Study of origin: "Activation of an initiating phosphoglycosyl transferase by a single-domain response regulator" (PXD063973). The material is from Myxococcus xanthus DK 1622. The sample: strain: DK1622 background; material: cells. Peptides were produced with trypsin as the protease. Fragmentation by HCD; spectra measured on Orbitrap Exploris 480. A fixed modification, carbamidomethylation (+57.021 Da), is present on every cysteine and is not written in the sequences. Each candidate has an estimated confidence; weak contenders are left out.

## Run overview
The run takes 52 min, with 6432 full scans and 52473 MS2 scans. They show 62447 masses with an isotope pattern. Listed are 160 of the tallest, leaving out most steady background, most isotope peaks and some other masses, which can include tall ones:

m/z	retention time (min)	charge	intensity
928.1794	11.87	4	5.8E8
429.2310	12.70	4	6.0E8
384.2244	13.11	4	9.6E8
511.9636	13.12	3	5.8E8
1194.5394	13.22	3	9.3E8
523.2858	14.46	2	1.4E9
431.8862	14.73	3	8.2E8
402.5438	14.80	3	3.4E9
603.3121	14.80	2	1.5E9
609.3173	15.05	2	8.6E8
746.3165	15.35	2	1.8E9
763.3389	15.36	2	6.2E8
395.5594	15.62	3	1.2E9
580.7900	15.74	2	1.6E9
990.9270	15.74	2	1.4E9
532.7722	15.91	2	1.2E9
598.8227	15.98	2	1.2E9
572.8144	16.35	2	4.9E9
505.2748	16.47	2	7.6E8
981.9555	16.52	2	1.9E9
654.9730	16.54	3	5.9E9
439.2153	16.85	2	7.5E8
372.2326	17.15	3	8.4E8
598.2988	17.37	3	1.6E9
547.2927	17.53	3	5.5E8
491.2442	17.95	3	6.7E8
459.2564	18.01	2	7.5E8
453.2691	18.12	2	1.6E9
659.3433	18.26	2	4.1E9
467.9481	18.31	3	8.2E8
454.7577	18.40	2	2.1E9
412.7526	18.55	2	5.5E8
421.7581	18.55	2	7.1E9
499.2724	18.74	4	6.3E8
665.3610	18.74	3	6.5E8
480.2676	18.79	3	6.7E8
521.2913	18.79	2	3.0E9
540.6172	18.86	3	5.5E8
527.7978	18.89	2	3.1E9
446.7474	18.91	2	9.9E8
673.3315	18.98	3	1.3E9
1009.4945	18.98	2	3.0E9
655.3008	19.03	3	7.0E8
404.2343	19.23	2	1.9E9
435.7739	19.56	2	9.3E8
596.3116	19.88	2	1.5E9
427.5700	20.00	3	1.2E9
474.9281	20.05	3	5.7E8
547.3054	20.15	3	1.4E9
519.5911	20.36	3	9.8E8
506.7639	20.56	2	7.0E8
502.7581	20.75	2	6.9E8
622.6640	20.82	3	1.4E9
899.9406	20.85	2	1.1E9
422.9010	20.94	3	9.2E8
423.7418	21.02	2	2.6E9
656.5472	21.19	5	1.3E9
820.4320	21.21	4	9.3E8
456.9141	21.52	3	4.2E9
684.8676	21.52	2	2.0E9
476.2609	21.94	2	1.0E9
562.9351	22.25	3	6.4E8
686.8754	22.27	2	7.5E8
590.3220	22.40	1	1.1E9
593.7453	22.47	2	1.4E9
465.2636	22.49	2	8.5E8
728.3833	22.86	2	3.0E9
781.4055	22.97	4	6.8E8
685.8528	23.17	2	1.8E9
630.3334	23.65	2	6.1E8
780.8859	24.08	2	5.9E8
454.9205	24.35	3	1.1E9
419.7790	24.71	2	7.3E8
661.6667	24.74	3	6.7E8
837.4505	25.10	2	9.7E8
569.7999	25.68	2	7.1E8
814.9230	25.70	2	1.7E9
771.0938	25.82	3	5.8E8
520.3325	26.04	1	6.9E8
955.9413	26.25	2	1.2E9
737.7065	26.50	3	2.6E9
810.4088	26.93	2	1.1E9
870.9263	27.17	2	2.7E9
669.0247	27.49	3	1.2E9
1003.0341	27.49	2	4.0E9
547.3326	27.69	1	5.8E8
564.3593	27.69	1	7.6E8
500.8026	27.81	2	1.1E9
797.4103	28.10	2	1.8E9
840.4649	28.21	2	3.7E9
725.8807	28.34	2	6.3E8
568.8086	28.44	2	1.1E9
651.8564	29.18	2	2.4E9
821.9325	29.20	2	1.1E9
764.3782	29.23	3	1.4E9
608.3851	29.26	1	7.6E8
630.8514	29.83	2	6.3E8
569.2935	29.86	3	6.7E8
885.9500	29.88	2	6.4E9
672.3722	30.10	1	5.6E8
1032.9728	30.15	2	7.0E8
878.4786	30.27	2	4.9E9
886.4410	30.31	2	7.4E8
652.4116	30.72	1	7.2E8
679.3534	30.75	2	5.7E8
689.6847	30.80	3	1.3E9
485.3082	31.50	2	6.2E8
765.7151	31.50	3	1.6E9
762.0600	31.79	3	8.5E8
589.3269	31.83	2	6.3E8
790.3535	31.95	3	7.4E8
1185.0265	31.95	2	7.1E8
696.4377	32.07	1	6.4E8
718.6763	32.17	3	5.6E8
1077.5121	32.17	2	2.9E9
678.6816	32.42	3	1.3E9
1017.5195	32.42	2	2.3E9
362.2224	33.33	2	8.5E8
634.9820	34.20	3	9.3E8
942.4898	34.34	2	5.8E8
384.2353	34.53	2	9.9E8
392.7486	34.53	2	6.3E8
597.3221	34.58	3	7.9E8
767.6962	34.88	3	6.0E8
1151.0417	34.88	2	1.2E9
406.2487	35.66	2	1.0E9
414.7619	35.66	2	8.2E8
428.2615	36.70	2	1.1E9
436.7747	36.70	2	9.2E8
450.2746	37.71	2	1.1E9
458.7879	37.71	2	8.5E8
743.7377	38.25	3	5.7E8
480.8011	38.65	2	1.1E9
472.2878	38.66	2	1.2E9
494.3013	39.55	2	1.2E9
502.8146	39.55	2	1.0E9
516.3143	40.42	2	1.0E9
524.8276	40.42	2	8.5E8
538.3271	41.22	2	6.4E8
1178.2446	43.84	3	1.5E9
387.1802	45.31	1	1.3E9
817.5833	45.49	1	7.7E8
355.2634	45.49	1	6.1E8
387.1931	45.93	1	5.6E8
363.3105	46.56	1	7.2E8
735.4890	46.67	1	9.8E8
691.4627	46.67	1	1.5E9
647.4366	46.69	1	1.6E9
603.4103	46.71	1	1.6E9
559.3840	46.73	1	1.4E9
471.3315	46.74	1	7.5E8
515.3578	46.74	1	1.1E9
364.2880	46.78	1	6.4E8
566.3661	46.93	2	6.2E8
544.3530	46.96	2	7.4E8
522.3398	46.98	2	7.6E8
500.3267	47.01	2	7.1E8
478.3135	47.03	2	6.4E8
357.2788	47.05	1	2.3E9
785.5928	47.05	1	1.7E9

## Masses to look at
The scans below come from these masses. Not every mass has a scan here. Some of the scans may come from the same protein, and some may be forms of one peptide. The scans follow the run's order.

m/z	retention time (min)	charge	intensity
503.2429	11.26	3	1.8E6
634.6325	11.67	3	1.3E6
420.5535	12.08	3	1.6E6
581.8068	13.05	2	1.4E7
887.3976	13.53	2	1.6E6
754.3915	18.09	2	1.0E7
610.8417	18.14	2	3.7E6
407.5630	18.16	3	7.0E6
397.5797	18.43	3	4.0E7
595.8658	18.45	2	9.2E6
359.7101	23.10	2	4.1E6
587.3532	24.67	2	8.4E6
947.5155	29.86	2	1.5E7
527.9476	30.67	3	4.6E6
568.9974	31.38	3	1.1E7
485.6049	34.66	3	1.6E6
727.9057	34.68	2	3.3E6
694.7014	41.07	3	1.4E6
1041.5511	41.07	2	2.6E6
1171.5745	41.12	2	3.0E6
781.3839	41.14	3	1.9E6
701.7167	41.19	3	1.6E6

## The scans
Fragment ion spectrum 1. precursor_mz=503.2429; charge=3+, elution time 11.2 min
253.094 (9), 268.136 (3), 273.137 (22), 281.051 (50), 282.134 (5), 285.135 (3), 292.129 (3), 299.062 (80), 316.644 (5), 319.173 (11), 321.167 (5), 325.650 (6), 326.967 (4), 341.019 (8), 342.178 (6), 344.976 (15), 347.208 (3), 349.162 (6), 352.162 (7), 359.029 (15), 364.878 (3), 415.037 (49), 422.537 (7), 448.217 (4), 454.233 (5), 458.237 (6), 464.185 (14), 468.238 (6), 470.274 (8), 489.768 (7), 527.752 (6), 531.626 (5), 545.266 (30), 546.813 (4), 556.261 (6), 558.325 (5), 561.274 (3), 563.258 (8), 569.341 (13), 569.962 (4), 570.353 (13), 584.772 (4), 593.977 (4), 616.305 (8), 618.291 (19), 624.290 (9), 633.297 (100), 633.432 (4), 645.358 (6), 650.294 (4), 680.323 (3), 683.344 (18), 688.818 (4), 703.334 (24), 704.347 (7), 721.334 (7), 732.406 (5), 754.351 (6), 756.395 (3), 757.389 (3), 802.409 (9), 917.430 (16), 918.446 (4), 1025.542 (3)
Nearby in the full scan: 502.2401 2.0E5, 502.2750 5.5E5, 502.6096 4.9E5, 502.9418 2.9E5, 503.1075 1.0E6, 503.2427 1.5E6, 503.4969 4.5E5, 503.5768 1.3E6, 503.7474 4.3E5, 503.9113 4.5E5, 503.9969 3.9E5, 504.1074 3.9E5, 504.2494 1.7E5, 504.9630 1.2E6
Suggested sequence: LEPGGHDVSAPEGSR
ID confidence: 99%
Other candidates: none close
What each peak is: y(5)(2+) 273.137; y(3) 319.173; int. PGGH 349.162; int. HDV 352.162; y(13)(3+) 422.537; y(4) 448.217; b(5) 454.233; y(10)(2+) 527.752; y(5) 545.266; y(11)(2+) 556.261; int. PGGHDV 563.258; y(12)(2+) 584.772; y(6) 616.305; y(13)-H2O(2+) 624.290; y(13)(2+) 633.297; y(14)-H2O(2+) 688.818; y(7) 703.334; y(8) 802.409; y(9) 917.430
Probable second peptide in the scan: RIEAVYQSPDKAK (3+), giving b(4) 470.274; y(5) 558.325; b(5) 569.341; y(6) 645.358; b(6) 732.406

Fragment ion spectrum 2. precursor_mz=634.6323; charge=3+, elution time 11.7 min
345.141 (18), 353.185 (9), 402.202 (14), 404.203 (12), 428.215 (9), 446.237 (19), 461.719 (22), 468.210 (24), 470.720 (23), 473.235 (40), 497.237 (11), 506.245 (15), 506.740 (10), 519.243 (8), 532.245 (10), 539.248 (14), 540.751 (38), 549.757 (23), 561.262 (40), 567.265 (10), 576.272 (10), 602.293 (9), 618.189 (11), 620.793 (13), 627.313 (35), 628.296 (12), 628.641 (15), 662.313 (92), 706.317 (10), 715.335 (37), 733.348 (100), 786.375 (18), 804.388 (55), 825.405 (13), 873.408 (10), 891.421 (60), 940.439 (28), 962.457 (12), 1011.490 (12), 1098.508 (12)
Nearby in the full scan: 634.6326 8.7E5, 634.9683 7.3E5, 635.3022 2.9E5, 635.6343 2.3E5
Suggested sequence: KSGEAPGPTDASAATDEAAR
ID confidence: 99%
Other candidates: none close
What each peak is: int. SGEA 345.141; int. PGPT 353.185; b(4) 402.202; b(9)-H2O(2+) 404.203; y(4) 446.237; b(10)-H2O(2+) 461.719; int. PGPTD 468.210; b(10)(2+) 470.720; b(5) 473.235; b(11)-H2O(2+) 497.237; b(11)(2+) 506.245; y(11)(2+) 539.248; b(12)-H2O(2+) 540.751; b(12)(2+) 549.757; y(5) 561.262; b(13)-H2O(2+) 576.272; b(14)(2+) 620.793; b(7) 627.313; p-H2O(3+) 628.641; y(6) 662.313; y(15)-H2O(2+) 706.317; y(15)(2+) 715.335; y(7) 733.348; y(8)-H2O 786.375; y(8) 804.388; b(9) 825.405; y(9)-H2O 873.408; y(9) 891.421; b(10) 940.439; y(10) 962.457; b(11) 1011.490; b(12) 1098.508

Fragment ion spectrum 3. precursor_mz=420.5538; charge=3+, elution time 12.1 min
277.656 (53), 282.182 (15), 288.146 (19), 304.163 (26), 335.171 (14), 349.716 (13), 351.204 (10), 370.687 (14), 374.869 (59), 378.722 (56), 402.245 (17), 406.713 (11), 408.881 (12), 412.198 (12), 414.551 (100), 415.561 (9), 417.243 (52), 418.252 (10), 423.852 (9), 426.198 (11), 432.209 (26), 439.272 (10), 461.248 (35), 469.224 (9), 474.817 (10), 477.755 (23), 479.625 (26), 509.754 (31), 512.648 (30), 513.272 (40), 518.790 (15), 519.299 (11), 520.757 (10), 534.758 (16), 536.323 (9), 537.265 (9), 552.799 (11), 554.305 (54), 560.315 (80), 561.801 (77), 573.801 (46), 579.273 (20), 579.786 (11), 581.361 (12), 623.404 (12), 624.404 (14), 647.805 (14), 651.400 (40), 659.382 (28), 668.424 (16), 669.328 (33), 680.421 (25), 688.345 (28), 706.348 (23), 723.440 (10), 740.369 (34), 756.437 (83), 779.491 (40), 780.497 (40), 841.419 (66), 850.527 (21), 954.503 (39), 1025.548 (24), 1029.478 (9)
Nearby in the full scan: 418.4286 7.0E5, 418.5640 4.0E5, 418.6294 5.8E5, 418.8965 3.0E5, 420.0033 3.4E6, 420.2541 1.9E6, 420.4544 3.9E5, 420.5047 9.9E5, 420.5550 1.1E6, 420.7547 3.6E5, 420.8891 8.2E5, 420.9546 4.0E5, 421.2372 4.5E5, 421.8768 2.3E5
Suggested sequence: HPALTADHLER
ID confidence: 99%
Other candidates: none close
What each peak is: y(4)(2+) 277.656; int. PAL 282.182; b(3)-H2O 288.146; y(2) 304.163; y(5)(2+) 335.171; y(6)(2+) 370.687; y(10)(3+) 374.869; p-H2O(3+) 414.551; y(3) 417.243; y(8)(2+) 477.755; y(9)(2+) 513.272; y(10)-H2O(2+) 552.799; y(4) 554.305; y(10)(2+) 561.801; y(5) 669.328; b(7)-H2O 688.345; b(7) 706.348; y(6) 740.369; y(7) 841.419; y(8) 954.503; y(9) 1025.548
Probable second peptide in the scan: AAVGRPVAAKPVVSQAR (4+), giving y(4) 461.248; y(5) 560.315; y(6) 659.382; y(7) 756.437

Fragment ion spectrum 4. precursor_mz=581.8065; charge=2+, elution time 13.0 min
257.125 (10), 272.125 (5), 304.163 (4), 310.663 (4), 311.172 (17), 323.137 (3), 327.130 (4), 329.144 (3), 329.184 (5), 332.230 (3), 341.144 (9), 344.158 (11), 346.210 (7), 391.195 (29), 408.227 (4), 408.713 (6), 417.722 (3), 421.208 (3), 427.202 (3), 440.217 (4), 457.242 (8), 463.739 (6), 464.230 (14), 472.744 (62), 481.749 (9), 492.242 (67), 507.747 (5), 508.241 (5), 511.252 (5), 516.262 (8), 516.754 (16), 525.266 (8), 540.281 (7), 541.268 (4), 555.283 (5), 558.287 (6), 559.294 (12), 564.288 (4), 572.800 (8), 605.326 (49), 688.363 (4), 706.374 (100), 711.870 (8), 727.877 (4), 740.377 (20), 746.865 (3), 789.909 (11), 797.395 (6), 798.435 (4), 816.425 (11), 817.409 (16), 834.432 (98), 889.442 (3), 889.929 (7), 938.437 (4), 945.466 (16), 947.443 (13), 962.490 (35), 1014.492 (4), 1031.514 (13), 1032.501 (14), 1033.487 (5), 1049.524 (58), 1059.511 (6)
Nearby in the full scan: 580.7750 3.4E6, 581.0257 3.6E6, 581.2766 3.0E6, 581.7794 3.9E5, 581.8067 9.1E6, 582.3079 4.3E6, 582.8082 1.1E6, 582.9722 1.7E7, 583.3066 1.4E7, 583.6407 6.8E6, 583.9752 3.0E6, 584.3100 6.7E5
Suggested sequence: ISQQTLTSER
ID confidence: 99%
Other candidates: none close
What each peak is: int. QQ 257.125; y(2) 304.163; b(3)-H2O 311.172; b(3) 329.184; int. SQQ 344.158; y(3) 391.195; y(7)-H2O(2+) 408.713; y(7)(2+) 417.722; b(4)-NH3 440.217; b(4) 457.242; y(8)-H2O(2+) 472.744; y(8)(2+) 481.749; y(4) 492.242; y(9)-H2O(2+) 516.262; y(9)-NH3(2+) 516.754; y(9)(2+) 525.266; b(5)-H2O 540.281; b(5)-NH3 541.268; b(5) 558.287; p-H2O(2+) 572.800; y(5) 605.326; y(6)-H2O 688.363; y(6) 706.374; y(7)-H2O 816.425; y(7)-NH3 817.409; y(7) 834.432; y(8)-NH3 945.466; y(8) 962.490; y(9)-H2O 1031.514; y(9)-NH3 1032.501; y(9) 1049.524

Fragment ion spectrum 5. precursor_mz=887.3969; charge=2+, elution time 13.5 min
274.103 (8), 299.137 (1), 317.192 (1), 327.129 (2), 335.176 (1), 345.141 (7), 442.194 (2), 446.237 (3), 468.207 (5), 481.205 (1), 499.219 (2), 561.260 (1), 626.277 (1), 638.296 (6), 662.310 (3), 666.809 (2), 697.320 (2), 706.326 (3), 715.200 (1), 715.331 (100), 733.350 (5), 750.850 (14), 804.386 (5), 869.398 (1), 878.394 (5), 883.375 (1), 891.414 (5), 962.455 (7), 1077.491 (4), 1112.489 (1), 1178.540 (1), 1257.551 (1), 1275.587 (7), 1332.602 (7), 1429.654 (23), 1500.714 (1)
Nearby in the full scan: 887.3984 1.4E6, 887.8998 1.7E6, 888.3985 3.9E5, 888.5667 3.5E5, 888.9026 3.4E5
Compared with scan 2, this peptide measures about 128.10 Da lighter. Recurring here: that scan's y(4), y(5), y(6), y(7), y(8), y(9), y(10) and y(15)(2+). Shifted by that mass: scan 2's b(4) to 274.103 (b(3) here), b(5) to 345.141 (b(4) here), b(7) to 499.219 (b(6) here), b(9) to 697.320 (b(8) here), b(11) to 883.375 (b(10) here).
Suggested sequence: SGEAPGPTDASAATDEAAR
ID confidence: 99%
Other candidates: none close
What each peak is: b(3) 274.103; y(3) 317.192; b(4)-H2O 327.129; b(4) 345.141; b(5) 442.194; y(4) 446.237; int. PGPTD 468.207; b(6)-H2O 481.205; b(6) 499.219; y(5) 561.260; y(13)(2+) 638.296; y(6) 662.310; y(14)(2+) 666.809; b(8) 697.320; y(15)-H2O(2+) 706.326; y(15)(2+) 715.331; y(7) 733.350; y(16)(2+) 750.850; y(8) 804.386; p-H2O(2+) 878.394; b(10) 883.375; y(9) 891.414; y(10) 962.455; y(11) 1077.491; b(13) 1112.489; y(12) 1178.540; y(13) 1275.587; y(14) 1332.602; y(15) 1429.654; y(16) 1500.714

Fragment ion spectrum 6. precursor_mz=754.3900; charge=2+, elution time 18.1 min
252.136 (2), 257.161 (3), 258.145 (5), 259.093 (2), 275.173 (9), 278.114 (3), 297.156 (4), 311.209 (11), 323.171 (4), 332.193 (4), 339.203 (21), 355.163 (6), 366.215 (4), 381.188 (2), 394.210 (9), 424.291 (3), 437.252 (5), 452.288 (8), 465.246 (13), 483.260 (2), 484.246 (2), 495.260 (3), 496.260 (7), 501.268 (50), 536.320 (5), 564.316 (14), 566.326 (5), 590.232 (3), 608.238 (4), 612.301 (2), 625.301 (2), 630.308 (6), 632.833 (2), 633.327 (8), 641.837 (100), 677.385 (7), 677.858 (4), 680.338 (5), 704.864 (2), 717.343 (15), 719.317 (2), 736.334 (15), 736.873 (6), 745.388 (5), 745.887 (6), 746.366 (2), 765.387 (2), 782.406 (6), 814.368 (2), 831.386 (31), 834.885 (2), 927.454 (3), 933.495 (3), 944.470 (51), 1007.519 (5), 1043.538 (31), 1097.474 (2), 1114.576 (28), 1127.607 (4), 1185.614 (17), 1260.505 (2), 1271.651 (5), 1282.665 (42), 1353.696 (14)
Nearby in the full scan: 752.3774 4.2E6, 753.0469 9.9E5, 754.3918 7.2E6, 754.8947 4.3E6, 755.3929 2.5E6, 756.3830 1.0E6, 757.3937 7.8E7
Suggested sequence: GPAPAAVLNSEPEQK
ID confidence: 99%
Other candidates: none close
What each peak is: y(2)-H2O 257.161; y(2)-NH3 258.145; y(2) 275.173; b(4) 323.171; int. PAAV 339.203; int. PEQ 355.163; a(5) 366.215; b(5) 394.210; a(6) 437.252; int. PAAVL 452.288; b(6) 465.246; y(4)-H2O 483.260; y(4)-NH3 484.246; y(4) 501.268; a(7) 536.320; b(7) 564.316; y(5)-H2O 612.301; y(5) 630.308; y(12)-H2O(2+) 632.833; y(12)-NH3(2+) 633.327; y(12)(2+) 641.837; y(6) 717.343; p-H2O(2+) 745.388; p-H2O(2+) 13C 745.887; y(7) 831.386; y(8) 944.470; b(11) 1007.519; y(9) 1043.538; y(10) 1114.576; y(11) 1185.614; y(12) 1282.665; y(13) 1353.696

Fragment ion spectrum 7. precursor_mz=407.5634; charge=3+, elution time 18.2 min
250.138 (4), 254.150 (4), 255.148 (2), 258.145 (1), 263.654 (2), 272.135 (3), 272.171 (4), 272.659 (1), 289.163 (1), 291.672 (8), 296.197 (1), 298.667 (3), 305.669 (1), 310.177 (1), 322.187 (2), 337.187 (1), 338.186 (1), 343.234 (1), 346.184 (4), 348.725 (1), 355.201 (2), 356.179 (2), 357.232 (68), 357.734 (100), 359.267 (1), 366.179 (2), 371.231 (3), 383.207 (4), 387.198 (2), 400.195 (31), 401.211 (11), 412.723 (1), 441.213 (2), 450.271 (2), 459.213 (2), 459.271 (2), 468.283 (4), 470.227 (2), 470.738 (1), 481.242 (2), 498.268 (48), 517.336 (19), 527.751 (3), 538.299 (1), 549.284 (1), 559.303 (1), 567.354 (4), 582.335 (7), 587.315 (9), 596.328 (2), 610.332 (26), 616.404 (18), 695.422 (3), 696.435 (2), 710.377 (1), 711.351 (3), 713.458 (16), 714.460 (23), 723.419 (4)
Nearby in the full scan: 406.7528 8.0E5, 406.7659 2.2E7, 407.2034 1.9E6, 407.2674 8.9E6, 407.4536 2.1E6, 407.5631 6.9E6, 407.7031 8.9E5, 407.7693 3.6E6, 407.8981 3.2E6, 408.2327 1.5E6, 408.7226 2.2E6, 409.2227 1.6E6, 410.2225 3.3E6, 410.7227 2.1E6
Suggested sequence: DRQPLIPERP
ID confidence: 99%
Other candidates: none close
What each peak is: y(2)-NH3 255.148; b(2) 272.135; y(2) 272.171; b(5)(2+) 305.669; y(3)-H2O 383.207; b(3) 400.195; y(3) 401.211; y(4)-NH3 481.242; y(4) 498.268; a(5) 582.335; b(5) 610.332; a(6) 695.422; b(6) 723.419

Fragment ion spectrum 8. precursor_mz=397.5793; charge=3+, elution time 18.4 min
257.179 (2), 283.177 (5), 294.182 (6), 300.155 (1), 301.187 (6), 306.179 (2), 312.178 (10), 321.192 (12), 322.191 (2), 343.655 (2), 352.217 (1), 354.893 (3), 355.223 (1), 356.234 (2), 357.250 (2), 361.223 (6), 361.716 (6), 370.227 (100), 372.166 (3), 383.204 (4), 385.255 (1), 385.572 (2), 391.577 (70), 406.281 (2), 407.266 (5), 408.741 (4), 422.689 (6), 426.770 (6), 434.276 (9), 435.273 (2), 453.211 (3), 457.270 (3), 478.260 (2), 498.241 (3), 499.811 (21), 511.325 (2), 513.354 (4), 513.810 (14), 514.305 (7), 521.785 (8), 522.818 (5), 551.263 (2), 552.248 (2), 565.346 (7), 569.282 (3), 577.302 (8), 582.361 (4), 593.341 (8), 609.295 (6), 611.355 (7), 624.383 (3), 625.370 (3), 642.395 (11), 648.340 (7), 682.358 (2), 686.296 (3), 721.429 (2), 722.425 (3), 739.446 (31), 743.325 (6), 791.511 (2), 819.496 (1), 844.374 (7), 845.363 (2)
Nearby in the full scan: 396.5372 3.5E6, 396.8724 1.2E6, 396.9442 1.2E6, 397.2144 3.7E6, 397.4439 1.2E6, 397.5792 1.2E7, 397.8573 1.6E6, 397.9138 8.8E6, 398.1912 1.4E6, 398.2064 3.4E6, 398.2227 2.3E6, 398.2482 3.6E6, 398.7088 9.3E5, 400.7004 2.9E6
Suggested sequence: QPLIPERPIK
ID confidence: 99%
Other candidates: none close
What each peak is: y(4)(2+) 257.179; b(3)-H2O 321.192; y(9)(3+) 354.893; y(3) 357.250; y(6)-H2O(2+) 361.223; y(6)-NH3(2+) 361.716; y(6)(2+) 370.227; int. PER 383.204; p-H2O(3+) 391.577; b(7)-H2O(2+) 408.741; y(7)(2+) 426.770; b(4)-H2O 434.276; b(8)-H2O(2+) 457.270; y(4) 513.354; b(9)-H2O(2+) 513.810; b(9)-NH3(2+) 514.305; b(9)(2+) 522.818; int. PERPI 593.341; y(5)-H2O 624.383; y(5)-NH3 625.370; y(5) 642.395; y(6)-H2O 721.429; y(6)-NH3 722.425; y(6) 739.446

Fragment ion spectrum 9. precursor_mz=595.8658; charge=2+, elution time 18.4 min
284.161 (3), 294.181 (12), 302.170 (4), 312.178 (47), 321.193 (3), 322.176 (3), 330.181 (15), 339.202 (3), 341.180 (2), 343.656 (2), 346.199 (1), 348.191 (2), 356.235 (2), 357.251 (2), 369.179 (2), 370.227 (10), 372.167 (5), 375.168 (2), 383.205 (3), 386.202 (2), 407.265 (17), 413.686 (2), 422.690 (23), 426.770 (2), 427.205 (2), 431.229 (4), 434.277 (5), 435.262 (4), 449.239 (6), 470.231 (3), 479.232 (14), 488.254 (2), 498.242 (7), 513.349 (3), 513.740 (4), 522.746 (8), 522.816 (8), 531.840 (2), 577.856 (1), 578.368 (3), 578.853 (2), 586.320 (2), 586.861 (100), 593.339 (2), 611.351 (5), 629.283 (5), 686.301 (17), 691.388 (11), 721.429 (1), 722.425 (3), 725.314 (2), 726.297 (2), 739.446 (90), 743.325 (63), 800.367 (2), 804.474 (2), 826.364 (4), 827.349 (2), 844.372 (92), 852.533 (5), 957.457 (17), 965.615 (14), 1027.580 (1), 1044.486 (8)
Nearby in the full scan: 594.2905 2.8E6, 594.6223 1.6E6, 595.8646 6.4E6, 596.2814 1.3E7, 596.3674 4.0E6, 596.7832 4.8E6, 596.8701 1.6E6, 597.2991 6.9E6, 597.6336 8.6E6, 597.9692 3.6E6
The same neutral mass as scan 8, in a different charge state and at about the same time. Recurring here: scan 8's b(9)(2+), y(3), y(4), y(6), y(6)(2+) and y(7)(2+).
Suggested sequence: QPLIPERPIK
ID confidence: 99%
Other candidates: none close
What each peak is: b(3)-H2O 321.193; b(3)-NH3 322.176; b(3) 339.202; y(3) 357.251; y(6)(2+) 370.227; int. PER 383.205; y(7)(2+) 426.770; b(4)-H2O 434.277; b(4)-NH3 435.262; y(4) 513.349; b(9)(2+) 522.816; y(9)(2+) 531.840; p-H2O(2+) 586.861; int. PERPI 593.339; y(6)-H2O 721.429; y(6)-NH3 722.425; y(6) 739.446; y(7) 852.533; y(8) 965.615; b(9)-NH3 1027.580
Probable second peptide in the scan: FSITGGMADHR (2+), giving y(2) 312.178; b(3) 348.191; y(3) 427.205; b(4) 449.239; y(4) 498.242; y(5) 629.283; y(6) 686.301; y(7) 743.325; y(8) 844.372; y(9) 957.457; y(10) 1044.486

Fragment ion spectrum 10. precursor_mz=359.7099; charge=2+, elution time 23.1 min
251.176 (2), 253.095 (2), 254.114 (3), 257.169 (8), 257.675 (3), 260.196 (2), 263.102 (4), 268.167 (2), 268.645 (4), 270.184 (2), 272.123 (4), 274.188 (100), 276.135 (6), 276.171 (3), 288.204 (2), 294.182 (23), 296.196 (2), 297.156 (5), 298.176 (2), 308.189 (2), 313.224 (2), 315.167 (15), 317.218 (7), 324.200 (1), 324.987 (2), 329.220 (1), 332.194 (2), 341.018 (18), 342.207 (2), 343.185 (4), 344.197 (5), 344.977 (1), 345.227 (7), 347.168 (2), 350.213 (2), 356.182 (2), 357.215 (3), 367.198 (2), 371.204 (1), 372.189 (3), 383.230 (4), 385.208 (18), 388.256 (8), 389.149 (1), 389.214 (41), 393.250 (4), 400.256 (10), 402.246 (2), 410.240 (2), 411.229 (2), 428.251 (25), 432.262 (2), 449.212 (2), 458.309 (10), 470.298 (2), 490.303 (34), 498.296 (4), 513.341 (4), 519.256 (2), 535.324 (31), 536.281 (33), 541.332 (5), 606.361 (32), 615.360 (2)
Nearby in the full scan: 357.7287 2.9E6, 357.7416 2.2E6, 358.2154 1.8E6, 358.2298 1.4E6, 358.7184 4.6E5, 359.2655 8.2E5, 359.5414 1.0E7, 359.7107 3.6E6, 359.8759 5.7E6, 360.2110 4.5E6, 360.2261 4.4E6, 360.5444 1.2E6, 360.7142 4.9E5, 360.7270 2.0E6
Suggested sequence: no confident match
A peptide near this m/z would explain some peaks: AKDILFDVR (3+), giving y(2) 274.188; b(3) 315.167; y(3) 389.214; b(4) 428.251; y(4) 536.281; b(5) 541.332

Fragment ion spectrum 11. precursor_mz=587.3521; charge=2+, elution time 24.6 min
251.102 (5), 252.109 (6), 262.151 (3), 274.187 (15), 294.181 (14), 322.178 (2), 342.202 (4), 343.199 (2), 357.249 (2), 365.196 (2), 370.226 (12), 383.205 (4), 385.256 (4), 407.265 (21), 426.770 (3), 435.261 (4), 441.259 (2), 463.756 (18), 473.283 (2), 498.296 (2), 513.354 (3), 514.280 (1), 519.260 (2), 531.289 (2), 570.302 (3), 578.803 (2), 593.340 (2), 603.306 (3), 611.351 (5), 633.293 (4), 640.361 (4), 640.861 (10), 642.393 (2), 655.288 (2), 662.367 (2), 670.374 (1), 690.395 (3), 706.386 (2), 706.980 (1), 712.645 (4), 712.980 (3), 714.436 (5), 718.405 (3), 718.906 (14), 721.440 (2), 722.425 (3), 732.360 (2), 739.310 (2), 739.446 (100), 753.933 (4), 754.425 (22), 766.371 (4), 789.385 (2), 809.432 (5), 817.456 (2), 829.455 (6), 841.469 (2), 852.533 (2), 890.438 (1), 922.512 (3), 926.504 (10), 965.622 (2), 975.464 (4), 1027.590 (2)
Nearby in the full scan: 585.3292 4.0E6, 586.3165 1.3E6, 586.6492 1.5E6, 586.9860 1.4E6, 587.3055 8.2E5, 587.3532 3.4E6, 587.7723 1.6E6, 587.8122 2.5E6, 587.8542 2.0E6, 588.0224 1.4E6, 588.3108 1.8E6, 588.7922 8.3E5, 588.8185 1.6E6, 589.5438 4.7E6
Against scan 8, the neutral mass is about 17.03 Da lighter. The peaks in common include scan 8's y(3), y(4), y(5), y(6), y(6)(2+) and y(7)(2+).
Suggested sequence: [Gln->pyro-Glu]-QPLIPERPIK
ID confidence: 99%
Other candidates: none close
What each peak is: a(3) 294.181; b(3) 322.178; y(3) 357.249; int. PER-H2O 365.196; y(6)(2+) 370.226; int. PER 383.205; a(4) 407.265; y(7)(2+) 426.770; b(4) 435.261; y(4) 513.354; int. PERPI 593.340; y(5) 642.393; y(6)-H2O 721.440; y(6)-NH3 722.425; y(6) 739.446; b(7) 817.456; y(7) 852.533; y(8) 965.622; b(9) 1027.590

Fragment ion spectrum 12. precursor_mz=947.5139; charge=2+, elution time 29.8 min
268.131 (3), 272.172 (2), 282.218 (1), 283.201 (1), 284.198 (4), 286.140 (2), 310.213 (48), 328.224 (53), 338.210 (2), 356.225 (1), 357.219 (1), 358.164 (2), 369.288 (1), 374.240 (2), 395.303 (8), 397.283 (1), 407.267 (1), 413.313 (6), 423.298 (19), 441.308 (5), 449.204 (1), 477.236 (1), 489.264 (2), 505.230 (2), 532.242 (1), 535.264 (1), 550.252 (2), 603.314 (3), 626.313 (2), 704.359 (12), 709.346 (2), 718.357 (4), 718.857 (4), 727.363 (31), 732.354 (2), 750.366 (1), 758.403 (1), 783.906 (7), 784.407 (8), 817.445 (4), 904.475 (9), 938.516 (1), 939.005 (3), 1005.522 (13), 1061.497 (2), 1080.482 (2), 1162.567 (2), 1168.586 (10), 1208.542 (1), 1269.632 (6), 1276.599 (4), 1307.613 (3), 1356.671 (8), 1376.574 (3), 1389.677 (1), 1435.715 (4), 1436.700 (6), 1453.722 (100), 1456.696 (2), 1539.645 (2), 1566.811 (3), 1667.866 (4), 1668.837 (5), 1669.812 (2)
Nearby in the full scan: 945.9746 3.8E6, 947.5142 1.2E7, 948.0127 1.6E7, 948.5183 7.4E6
Suggested sequence: LLTLPSTYTSITNDQVK
ID confidence: 99%
Other candidates: none close
What each peak is: int. PST-H2O 268.131; int. PST 286.140; b(3)-H2O 310.213; b(3) 328.224; y(3)-NH3 357.219; y(3) 374.240; a(4) 413.313; b(4)-H2O 423.298; b(4) 441.308; int. PSTY 449.204; y(4) 489.264; int. PSTYT 550.252; y(5) 603.314; y(11)-H2O(2+) 626.313; y(6) 704.359; y(13)-H2O(2+) 718.357; y(13)-NH3(2+) 718.857; y(13)(2+) 727.363; y(14)(2+) 783.906; y(14)(2+) 13C 784.407; y(7) 817.445; y(8) 904.475; p-H2O(2+) 938.516; p-NH3(2+) 939.005; y(9) 1005.522; y(10) 1168.586; y(11) 1269.632; y(12) 1356.671; y(13)-H2O 1435.715; y(13)-NH3 1436.700; y(13) 1453.722; y(14) 1566.811; y(15) 1667.866

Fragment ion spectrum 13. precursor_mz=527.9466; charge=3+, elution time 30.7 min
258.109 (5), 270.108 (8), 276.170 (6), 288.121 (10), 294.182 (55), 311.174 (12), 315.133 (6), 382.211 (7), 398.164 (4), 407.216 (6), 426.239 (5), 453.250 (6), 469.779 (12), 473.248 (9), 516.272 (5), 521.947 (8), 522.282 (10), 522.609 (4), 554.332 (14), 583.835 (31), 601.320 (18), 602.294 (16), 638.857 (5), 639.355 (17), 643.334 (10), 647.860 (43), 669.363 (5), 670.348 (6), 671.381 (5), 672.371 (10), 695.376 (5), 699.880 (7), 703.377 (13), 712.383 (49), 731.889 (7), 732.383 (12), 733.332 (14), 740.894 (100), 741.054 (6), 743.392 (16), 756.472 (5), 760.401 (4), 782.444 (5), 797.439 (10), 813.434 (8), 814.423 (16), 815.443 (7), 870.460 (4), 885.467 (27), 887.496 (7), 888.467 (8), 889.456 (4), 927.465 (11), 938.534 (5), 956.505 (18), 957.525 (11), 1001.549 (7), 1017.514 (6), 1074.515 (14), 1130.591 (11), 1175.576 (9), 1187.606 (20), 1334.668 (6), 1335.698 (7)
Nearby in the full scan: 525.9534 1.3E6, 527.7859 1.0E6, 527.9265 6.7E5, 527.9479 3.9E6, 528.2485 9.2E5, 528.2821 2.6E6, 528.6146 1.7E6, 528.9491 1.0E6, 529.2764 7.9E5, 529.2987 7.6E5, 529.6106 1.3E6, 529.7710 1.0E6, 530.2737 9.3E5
Suggested sequence: TGEQIDRLDFIFK
ID confidence: 99%
Other candidates: none close
What each peak is: int. EQ 258.109; b(3)-H2O 270.108; y(2)-H2O 276.170; b(3) 288.121; y(2) 294.182; b(4)-H2O 398.164; y(7)(2+) 469.779; p-H2O(3+) 521.947; p-NH3(3+) 522.282; y(4) 554.332; y(9)(2+) 583.835; y(10)-H2O(2+) 638.857; y(10)-NH3(2+) 639.355; y(10)(2+) 647.860; y(5) 669.363; y(11)-H2O(2+) 703.377; y(11)(2+) 712.383; y(12)-H2O(2+) 731.889; y(12)-NH3(2+) 732.383; y(12)(2+) 740.894; y(6) 782.444; y(7) 938.534; b(10) 1175.576

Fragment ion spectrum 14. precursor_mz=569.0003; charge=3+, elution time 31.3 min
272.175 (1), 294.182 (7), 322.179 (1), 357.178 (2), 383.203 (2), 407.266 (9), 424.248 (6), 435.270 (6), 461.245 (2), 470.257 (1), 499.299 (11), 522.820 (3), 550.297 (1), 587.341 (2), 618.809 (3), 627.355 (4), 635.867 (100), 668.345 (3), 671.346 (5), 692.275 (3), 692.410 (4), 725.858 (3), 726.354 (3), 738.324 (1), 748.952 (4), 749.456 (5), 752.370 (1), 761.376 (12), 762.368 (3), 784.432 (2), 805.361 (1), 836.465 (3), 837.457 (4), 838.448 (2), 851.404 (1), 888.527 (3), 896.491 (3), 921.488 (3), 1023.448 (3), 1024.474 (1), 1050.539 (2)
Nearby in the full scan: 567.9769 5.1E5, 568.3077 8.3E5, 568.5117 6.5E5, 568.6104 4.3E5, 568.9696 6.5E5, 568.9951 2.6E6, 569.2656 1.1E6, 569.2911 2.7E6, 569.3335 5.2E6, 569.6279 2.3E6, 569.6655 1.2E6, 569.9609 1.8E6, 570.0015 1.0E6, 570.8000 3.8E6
Suggested sequence: [Gln->pyro-Glu]-QPLIPERPIKDIFR
ID confidence: 99%
Other candidates: none close
What each peak is: a(3) 294.182; b(3) 322.179; int. PER 383.203; y(3) 435.270; y(8)(2+) 522.820; y(4) 550.297; y(9)(2+) 587.341; b(11)-NH3(2+) 627.355; b(11)(2+) 635.867; b(12)(2+) 692.410; y(12)(2+) 748.952; y(12)(2+) 13C 749.456; y(7) 888.527; b(8)-H2O 896.491
Probable second peptide in the scan: ALADVWEHLGDPVQR (3+), giving y(4) 499.299; y(6) 671.346; y(7) 784.432; y(8) 921.488; y(9) 1050.539

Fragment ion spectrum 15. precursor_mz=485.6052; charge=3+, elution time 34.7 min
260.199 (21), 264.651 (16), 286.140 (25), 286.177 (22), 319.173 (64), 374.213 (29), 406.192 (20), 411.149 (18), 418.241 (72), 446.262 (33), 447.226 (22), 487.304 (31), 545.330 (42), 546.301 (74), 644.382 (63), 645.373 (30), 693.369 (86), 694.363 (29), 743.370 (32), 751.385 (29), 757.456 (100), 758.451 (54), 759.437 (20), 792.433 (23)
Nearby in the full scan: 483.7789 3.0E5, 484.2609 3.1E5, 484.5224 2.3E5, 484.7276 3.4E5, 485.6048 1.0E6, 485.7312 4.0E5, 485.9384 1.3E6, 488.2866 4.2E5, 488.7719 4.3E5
Suggested sequence: VVSLYTVFQVGSR
ID confidence: 99%
Other candidates: none close
What each peak is: y(5)-H2O(2+) 264.651; b(3) 286.177; y(3) 319.173; y(4) 418.241; y(5) 546.301; y(6) 693.369; y(7) 792.433

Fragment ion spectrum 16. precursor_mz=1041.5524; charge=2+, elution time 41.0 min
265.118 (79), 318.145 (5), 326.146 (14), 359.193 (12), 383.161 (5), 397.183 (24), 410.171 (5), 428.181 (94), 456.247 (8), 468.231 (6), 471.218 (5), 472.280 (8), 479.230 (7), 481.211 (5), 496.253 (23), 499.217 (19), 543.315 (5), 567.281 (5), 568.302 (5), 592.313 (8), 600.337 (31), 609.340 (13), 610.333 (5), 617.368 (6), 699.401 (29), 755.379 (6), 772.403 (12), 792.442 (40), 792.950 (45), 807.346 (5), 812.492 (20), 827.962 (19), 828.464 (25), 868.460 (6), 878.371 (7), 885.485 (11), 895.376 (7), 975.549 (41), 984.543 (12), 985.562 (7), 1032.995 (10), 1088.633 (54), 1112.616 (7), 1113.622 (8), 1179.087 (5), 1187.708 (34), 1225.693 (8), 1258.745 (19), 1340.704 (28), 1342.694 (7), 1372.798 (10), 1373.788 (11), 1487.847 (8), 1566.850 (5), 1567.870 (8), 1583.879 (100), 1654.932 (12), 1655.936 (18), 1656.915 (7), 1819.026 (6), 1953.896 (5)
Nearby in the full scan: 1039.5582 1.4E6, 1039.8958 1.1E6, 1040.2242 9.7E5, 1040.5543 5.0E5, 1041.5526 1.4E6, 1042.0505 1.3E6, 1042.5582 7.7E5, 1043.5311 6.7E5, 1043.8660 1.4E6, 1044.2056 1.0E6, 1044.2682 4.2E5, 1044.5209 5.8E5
Suggested sequence: TYYAPNNAVLYIVGAIDPK
ID confidence: 99%
Other candidates: none close
What each peak is: b(2) 265.118; int. PNN 326.146; y(3) 359.193; int. APNN 397.183; b(3)-H2O 410.171; b(3) 428.181; y(4) 472.280; b(4)-H2O 481.211; int. PNNAV 496.253; b(4) 499.217; y(5) 543.315; y(6) 600.337; int. PNNAVL 609.340; y(7) 699.401; y(15)(2+) 792.442; y(15)(2+) 13C 792.950; y(8) 812.492; y(16)(2+) 827.962; y(16)(2+) 13C 828.464; b(8)-NH3 878.371; y(9) 975.549; y(10) 1088.633; y(11) 1187.708; y(12) 1258.745; y(13) 1372.798; y(15)-NH3 1566.850; y(15) 1583.879; y(16) 1654.932; y(16) 13C 1655.936

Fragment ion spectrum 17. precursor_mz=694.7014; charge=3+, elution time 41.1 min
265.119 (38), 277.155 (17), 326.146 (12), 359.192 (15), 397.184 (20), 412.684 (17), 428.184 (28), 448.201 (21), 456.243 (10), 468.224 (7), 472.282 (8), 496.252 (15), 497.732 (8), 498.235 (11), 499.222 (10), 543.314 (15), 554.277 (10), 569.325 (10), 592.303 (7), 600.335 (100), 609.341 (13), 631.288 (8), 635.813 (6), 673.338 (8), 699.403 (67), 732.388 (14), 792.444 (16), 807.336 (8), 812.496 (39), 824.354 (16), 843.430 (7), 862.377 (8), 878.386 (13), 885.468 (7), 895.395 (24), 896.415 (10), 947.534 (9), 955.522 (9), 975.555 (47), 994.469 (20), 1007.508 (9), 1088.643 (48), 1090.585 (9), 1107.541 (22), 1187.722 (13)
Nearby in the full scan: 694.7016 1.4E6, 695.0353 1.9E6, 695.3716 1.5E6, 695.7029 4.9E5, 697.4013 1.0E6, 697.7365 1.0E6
The same neutral mass as scan 16, at another charge and at about the same time. Recurring here: that scan's y(5), y(6), y(7), y(8), y(9), y(10), y(11) and y(15)(2+).
Suggested sequence: TYYAPNNAVLYIVGAIDPK
ID confidence: 99%
Other candidates: none close
What each peak is: b(2) 265.119; int. LY 277.155; int. PNN 326.146; y(3) 359.192; int. APNN 397.184; b(3) 428.184; y(4) 472.282; int. PNNAV 496.252; b(4) 499.222; y(5) 543.314; y(6) 600.335; int. PNNAVL 609.341; y(7) 699.403; y(15)(2+) 792.444; b(7)-NH3 807.336; y(8) 812.496; b(7) 824.354; b(8) 895.395; y(9) 975.555; b(9) 994.469; y(10) 1088.643; b(10) 1107.541; y(11) 1187.722

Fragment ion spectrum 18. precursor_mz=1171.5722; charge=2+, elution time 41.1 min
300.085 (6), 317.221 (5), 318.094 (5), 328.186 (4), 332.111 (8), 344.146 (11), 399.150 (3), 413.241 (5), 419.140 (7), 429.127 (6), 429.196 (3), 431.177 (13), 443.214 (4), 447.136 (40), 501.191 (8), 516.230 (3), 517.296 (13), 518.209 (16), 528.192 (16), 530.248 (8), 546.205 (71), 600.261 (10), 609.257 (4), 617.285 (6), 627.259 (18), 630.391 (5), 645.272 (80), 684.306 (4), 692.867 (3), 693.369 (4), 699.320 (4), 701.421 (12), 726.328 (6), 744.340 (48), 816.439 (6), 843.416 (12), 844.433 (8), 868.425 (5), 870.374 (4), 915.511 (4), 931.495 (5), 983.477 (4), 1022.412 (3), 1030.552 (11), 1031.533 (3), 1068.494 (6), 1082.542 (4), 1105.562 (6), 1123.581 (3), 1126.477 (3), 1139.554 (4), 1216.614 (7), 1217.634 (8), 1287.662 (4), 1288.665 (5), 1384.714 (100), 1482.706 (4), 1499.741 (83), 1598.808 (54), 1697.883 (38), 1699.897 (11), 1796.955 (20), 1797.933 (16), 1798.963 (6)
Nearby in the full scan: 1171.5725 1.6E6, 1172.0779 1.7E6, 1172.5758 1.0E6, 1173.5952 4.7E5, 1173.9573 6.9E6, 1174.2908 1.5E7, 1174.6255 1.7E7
Suggested sequence: DSDEVVVVDPAWDVDAIAEAVK
ID confidence: 99%
Other candidates: none close
What each peak is: b(3)-H2O 300.085; y(3) 317.221; b(3) 318.094; int. EVV 328.186; int. SDE 332.111; int. DEV 344.146; int. VVVD 413.241; a(4) 419.140; b(4)-H2O 429.127; int. SDEV 431.177; int. DEVV 443.214; b(4) 447.136; y(5) 517.296; a(5) 518.209; b(5)-H2O 528.192; b(5) 546.205; b(6)-H2O 627.259; y(6) 630.391; b(6) 645.272; y(13)(2+) 692.867; y(13)(2+) 13C 693.369; y(7) 701.421; b(7)-H2O 726.328; b(7) 744.340; y(8) 816.439; b(8) 843.416; y(9) 915.511; y(10) 1030.552; y(21)-NH3(2+) 1105.562; y(11) 1216.614; y(12) 1287.662; y(12) 13C 1288.665; y(13) 1384.714; y(14)-NH3 1482.706; y(14) 1499.741; y(15) 1598.808; y(16) 1697.883; y(17) 1796.955

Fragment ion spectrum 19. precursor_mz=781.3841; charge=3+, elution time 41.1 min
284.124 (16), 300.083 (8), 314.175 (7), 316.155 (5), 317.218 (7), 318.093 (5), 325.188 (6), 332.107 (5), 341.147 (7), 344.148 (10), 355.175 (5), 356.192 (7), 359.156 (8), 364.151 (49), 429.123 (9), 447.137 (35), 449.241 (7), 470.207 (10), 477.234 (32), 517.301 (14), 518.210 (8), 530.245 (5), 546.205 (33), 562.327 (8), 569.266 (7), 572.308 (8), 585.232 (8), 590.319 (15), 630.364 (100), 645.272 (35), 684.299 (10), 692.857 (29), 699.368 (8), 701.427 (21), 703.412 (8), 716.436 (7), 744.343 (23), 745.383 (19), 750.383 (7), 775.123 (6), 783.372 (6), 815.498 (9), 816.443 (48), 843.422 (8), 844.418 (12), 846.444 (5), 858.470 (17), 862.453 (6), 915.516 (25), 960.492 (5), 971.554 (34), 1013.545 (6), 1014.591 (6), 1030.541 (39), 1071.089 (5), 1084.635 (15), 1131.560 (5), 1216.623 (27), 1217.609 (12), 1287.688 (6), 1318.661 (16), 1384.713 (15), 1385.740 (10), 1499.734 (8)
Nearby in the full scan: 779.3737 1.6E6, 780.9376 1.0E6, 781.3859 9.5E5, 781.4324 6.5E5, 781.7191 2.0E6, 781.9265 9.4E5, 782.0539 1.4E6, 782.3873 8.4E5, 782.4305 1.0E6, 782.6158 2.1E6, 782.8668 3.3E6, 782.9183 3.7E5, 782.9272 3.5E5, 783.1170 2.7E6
Same neutral mass as scan 18, at another charge and at about the same time. The peaks in common include scan 18's y(7), y(8), y(9), y(10), y(11), y(13), y(13)(2+) and y(14).
Suggested sequence: DSDEVVVVDPAWDVDAIAEAVK
ID confidence: 99%
Other candidates: none close
What each peak is: int. DPA 284.124; b(3)-H2O 300.083; y(3) 317.218; b(3) 318.093; int. SDE 332.107; int. DEV 344.148; int. PAW 355.175; b(4)-H2O 429.123; b(4) 447.137; int. DPAW 470.207; y(5) 517.301; a(5) 518.210; b(5) 546.205; b(6) 645.272; int. PAWDVD 684.299; y(13)(2+) 692.857; y(7) 701.427; b(7) 744.343; y(14)(2+) 750.383; y(8) 816.443; b(8) 843.422; y(9) 915.516; y(10) 1030.541; y(11) 1216.623; y(13) 1384.713; y(14) 1499.734
Probable second peptide in the scan: TFDLIILDPPAFAK (2+), giving b(3) 364.151; b(4) 477.234; b(5) 590.319; y(6) 630.364; y(8) 858.470; y(9) 971.554; y(10) 1084.635

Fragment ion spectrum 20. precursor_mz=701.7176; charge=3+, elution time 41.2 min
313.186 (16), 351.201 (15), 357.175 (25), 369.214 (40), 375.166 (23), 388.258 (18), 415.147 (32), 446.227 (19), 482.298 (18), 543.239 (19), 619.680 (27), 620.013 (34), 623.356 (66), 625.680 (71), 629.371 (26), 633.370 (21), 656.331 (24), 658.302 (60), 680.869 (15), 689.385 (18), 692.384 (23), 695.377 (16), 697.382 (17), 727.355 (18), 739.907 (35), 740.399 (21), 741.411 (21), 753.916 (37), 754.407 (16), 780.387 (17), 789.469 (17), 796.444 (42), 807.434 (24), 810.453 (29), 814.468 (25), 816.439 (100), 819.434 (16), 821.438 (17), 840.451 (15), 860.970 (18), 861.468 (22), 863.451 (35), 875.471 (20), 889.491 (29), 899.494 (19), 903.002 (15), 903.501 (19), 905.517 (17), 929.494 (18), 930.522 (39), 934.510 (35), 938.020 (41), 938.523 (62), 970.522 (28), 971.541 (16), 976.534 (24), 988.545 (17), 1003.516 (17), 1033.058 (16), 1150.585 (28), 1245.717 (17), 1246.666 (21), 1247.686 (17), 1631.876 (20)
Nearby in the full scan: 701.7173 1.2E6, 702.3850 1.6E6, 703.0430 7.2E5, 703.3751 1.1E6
Suggested sequence: IDPGTILFYLALKPDSDPK
ID confidence: 99%
Other candidates: none close
What each peak is: int. PGTI 369.214; int. PDSD 415.147; y(4) 446.227; int. PGTIL 482.298; y(5)-H2O 543.239; y(17)(3+) 625.680; int. PGTILF 629.371; y(6) 658.302; y(12)(2+) 697.382; y(13)(2+) 753.916; y(14)(2+) 810.453; y(15)(2+) 860.970; y(15)(2+) 13C 861.468; y(16)(2+) 889.491; y(8) 899.494; y(17)-NH3(2+) 929.494; y(17)(2+) 938.020; y(17)(2+) 13C 938.523; y(9) 970.522; y(11) 1246.666
Probable second peptide in the scan: LGADVATLPYNVITQLANHPLTDAGIK (4+), giving b(4) 357.175; y(4) 388.258; b(8) 741.411; y(8) 814.468

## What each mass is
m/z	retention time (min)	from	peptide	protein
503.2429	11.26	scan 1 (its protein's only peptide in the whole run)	LEPGGHDVSAPEGSR	Uncharacterized protein (Q1D3N5) (rests on one peptide)
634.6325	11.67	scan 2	KSGEAPGPTDASAATDEAAR	Uncharacterized protein (Q1D525)
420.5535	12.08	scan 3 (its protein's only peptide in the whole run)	HPALTADHLER	thrB (rests on one peptide)
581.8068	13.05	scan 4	ISQQTLTSER	Peptidase, M16 (Pitrilysin) family (Q1D625)
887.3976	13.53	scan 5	SGEAPGPTDASAATDEAAR	Uncharacterized protein (Q1D525)
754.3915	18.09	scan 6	GPAPAAVLNSEPEQK	Peptidase, M16 (Pitrilysin) family (Q1D625)
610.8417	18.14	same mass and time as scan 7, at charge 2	DRQPLIPERP	nuoC
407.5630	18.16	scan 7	DRQPLIPERP	nuoC
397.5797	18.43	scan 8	QPLIPERPIK	nuoC
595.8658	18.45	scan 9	QPLIPERPIK	nuoC
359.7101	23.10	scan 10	not assigned	-
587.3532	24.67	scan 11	[Gln->pyro-Glu]-QPLIPERPIK	nuoC
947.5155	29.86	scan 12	LLTLPSTYTSITNDQVK	Peptidase, M16 (Pitrilysin) family (Q1D625)
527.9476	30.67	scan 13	TGEQIDRLDFIFK	Uncharacterized protein (Q1D525)
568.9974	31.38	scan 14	[Gln->pyro-Glu]-QPLIPERPIKDIFR	nuoC
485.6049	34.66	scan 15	VVSLYTVFQVGSR	Peptidase, M16 (Pitrilysin) family (Q1D625)
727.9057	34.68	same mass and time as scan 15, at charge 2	VVSLYTVFQVGSR	Peptidase, M16 (Pitrilysin) family (Q1D625)
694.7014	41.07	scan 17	TYYAPNNAVLYIVGAIDPK	Peptidase, M16 (Pitrilysin) family (Q1D625)
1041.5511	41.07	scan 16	TYYAPNNAVLYIVGAIDPK	Peptidase, M16 (Pitrilysin) family (Q1D625)
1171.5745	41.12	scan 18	DSDEVVVVDPAWDVDAIAEAVK	Metallo-beta-lactamase family protein (Q1D9G4)
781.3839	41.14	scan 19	DSDEVVVVDPAWDVDAIAEAVK	Metallo-beta-lactamase family protein (Q1D9G4)
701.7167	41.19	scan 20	IDPGTILFYLALKPDSDPK	Peptidase, M16 (Pitrilysin) family (Q1D625)

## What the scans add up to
- Scans 2, 5 and 13: 3 peptides of Uncharacterized protein (MXAN_4070, Q1D525). These scans cover residues 53-72 and 130-142 of its 158 residues.
- Scans 4, 6, 12, 15, 16, 17 and 20: 6 peptides of Peptidase, M16 (Pitrilysin) family (MXAN_3712, Q1D625). These scans cover residues 45-57, 133-142, 200-218, 234-248, 318-336 and 397-413 of its 437 residues.
- Scans 7, 8, 9, 11 and 14: 3 peptides of NADH-quinone oxidoreductase subunit C (nuoC, A0A4Y6CT84). These scans cover residues 149-164 of its 172 residues.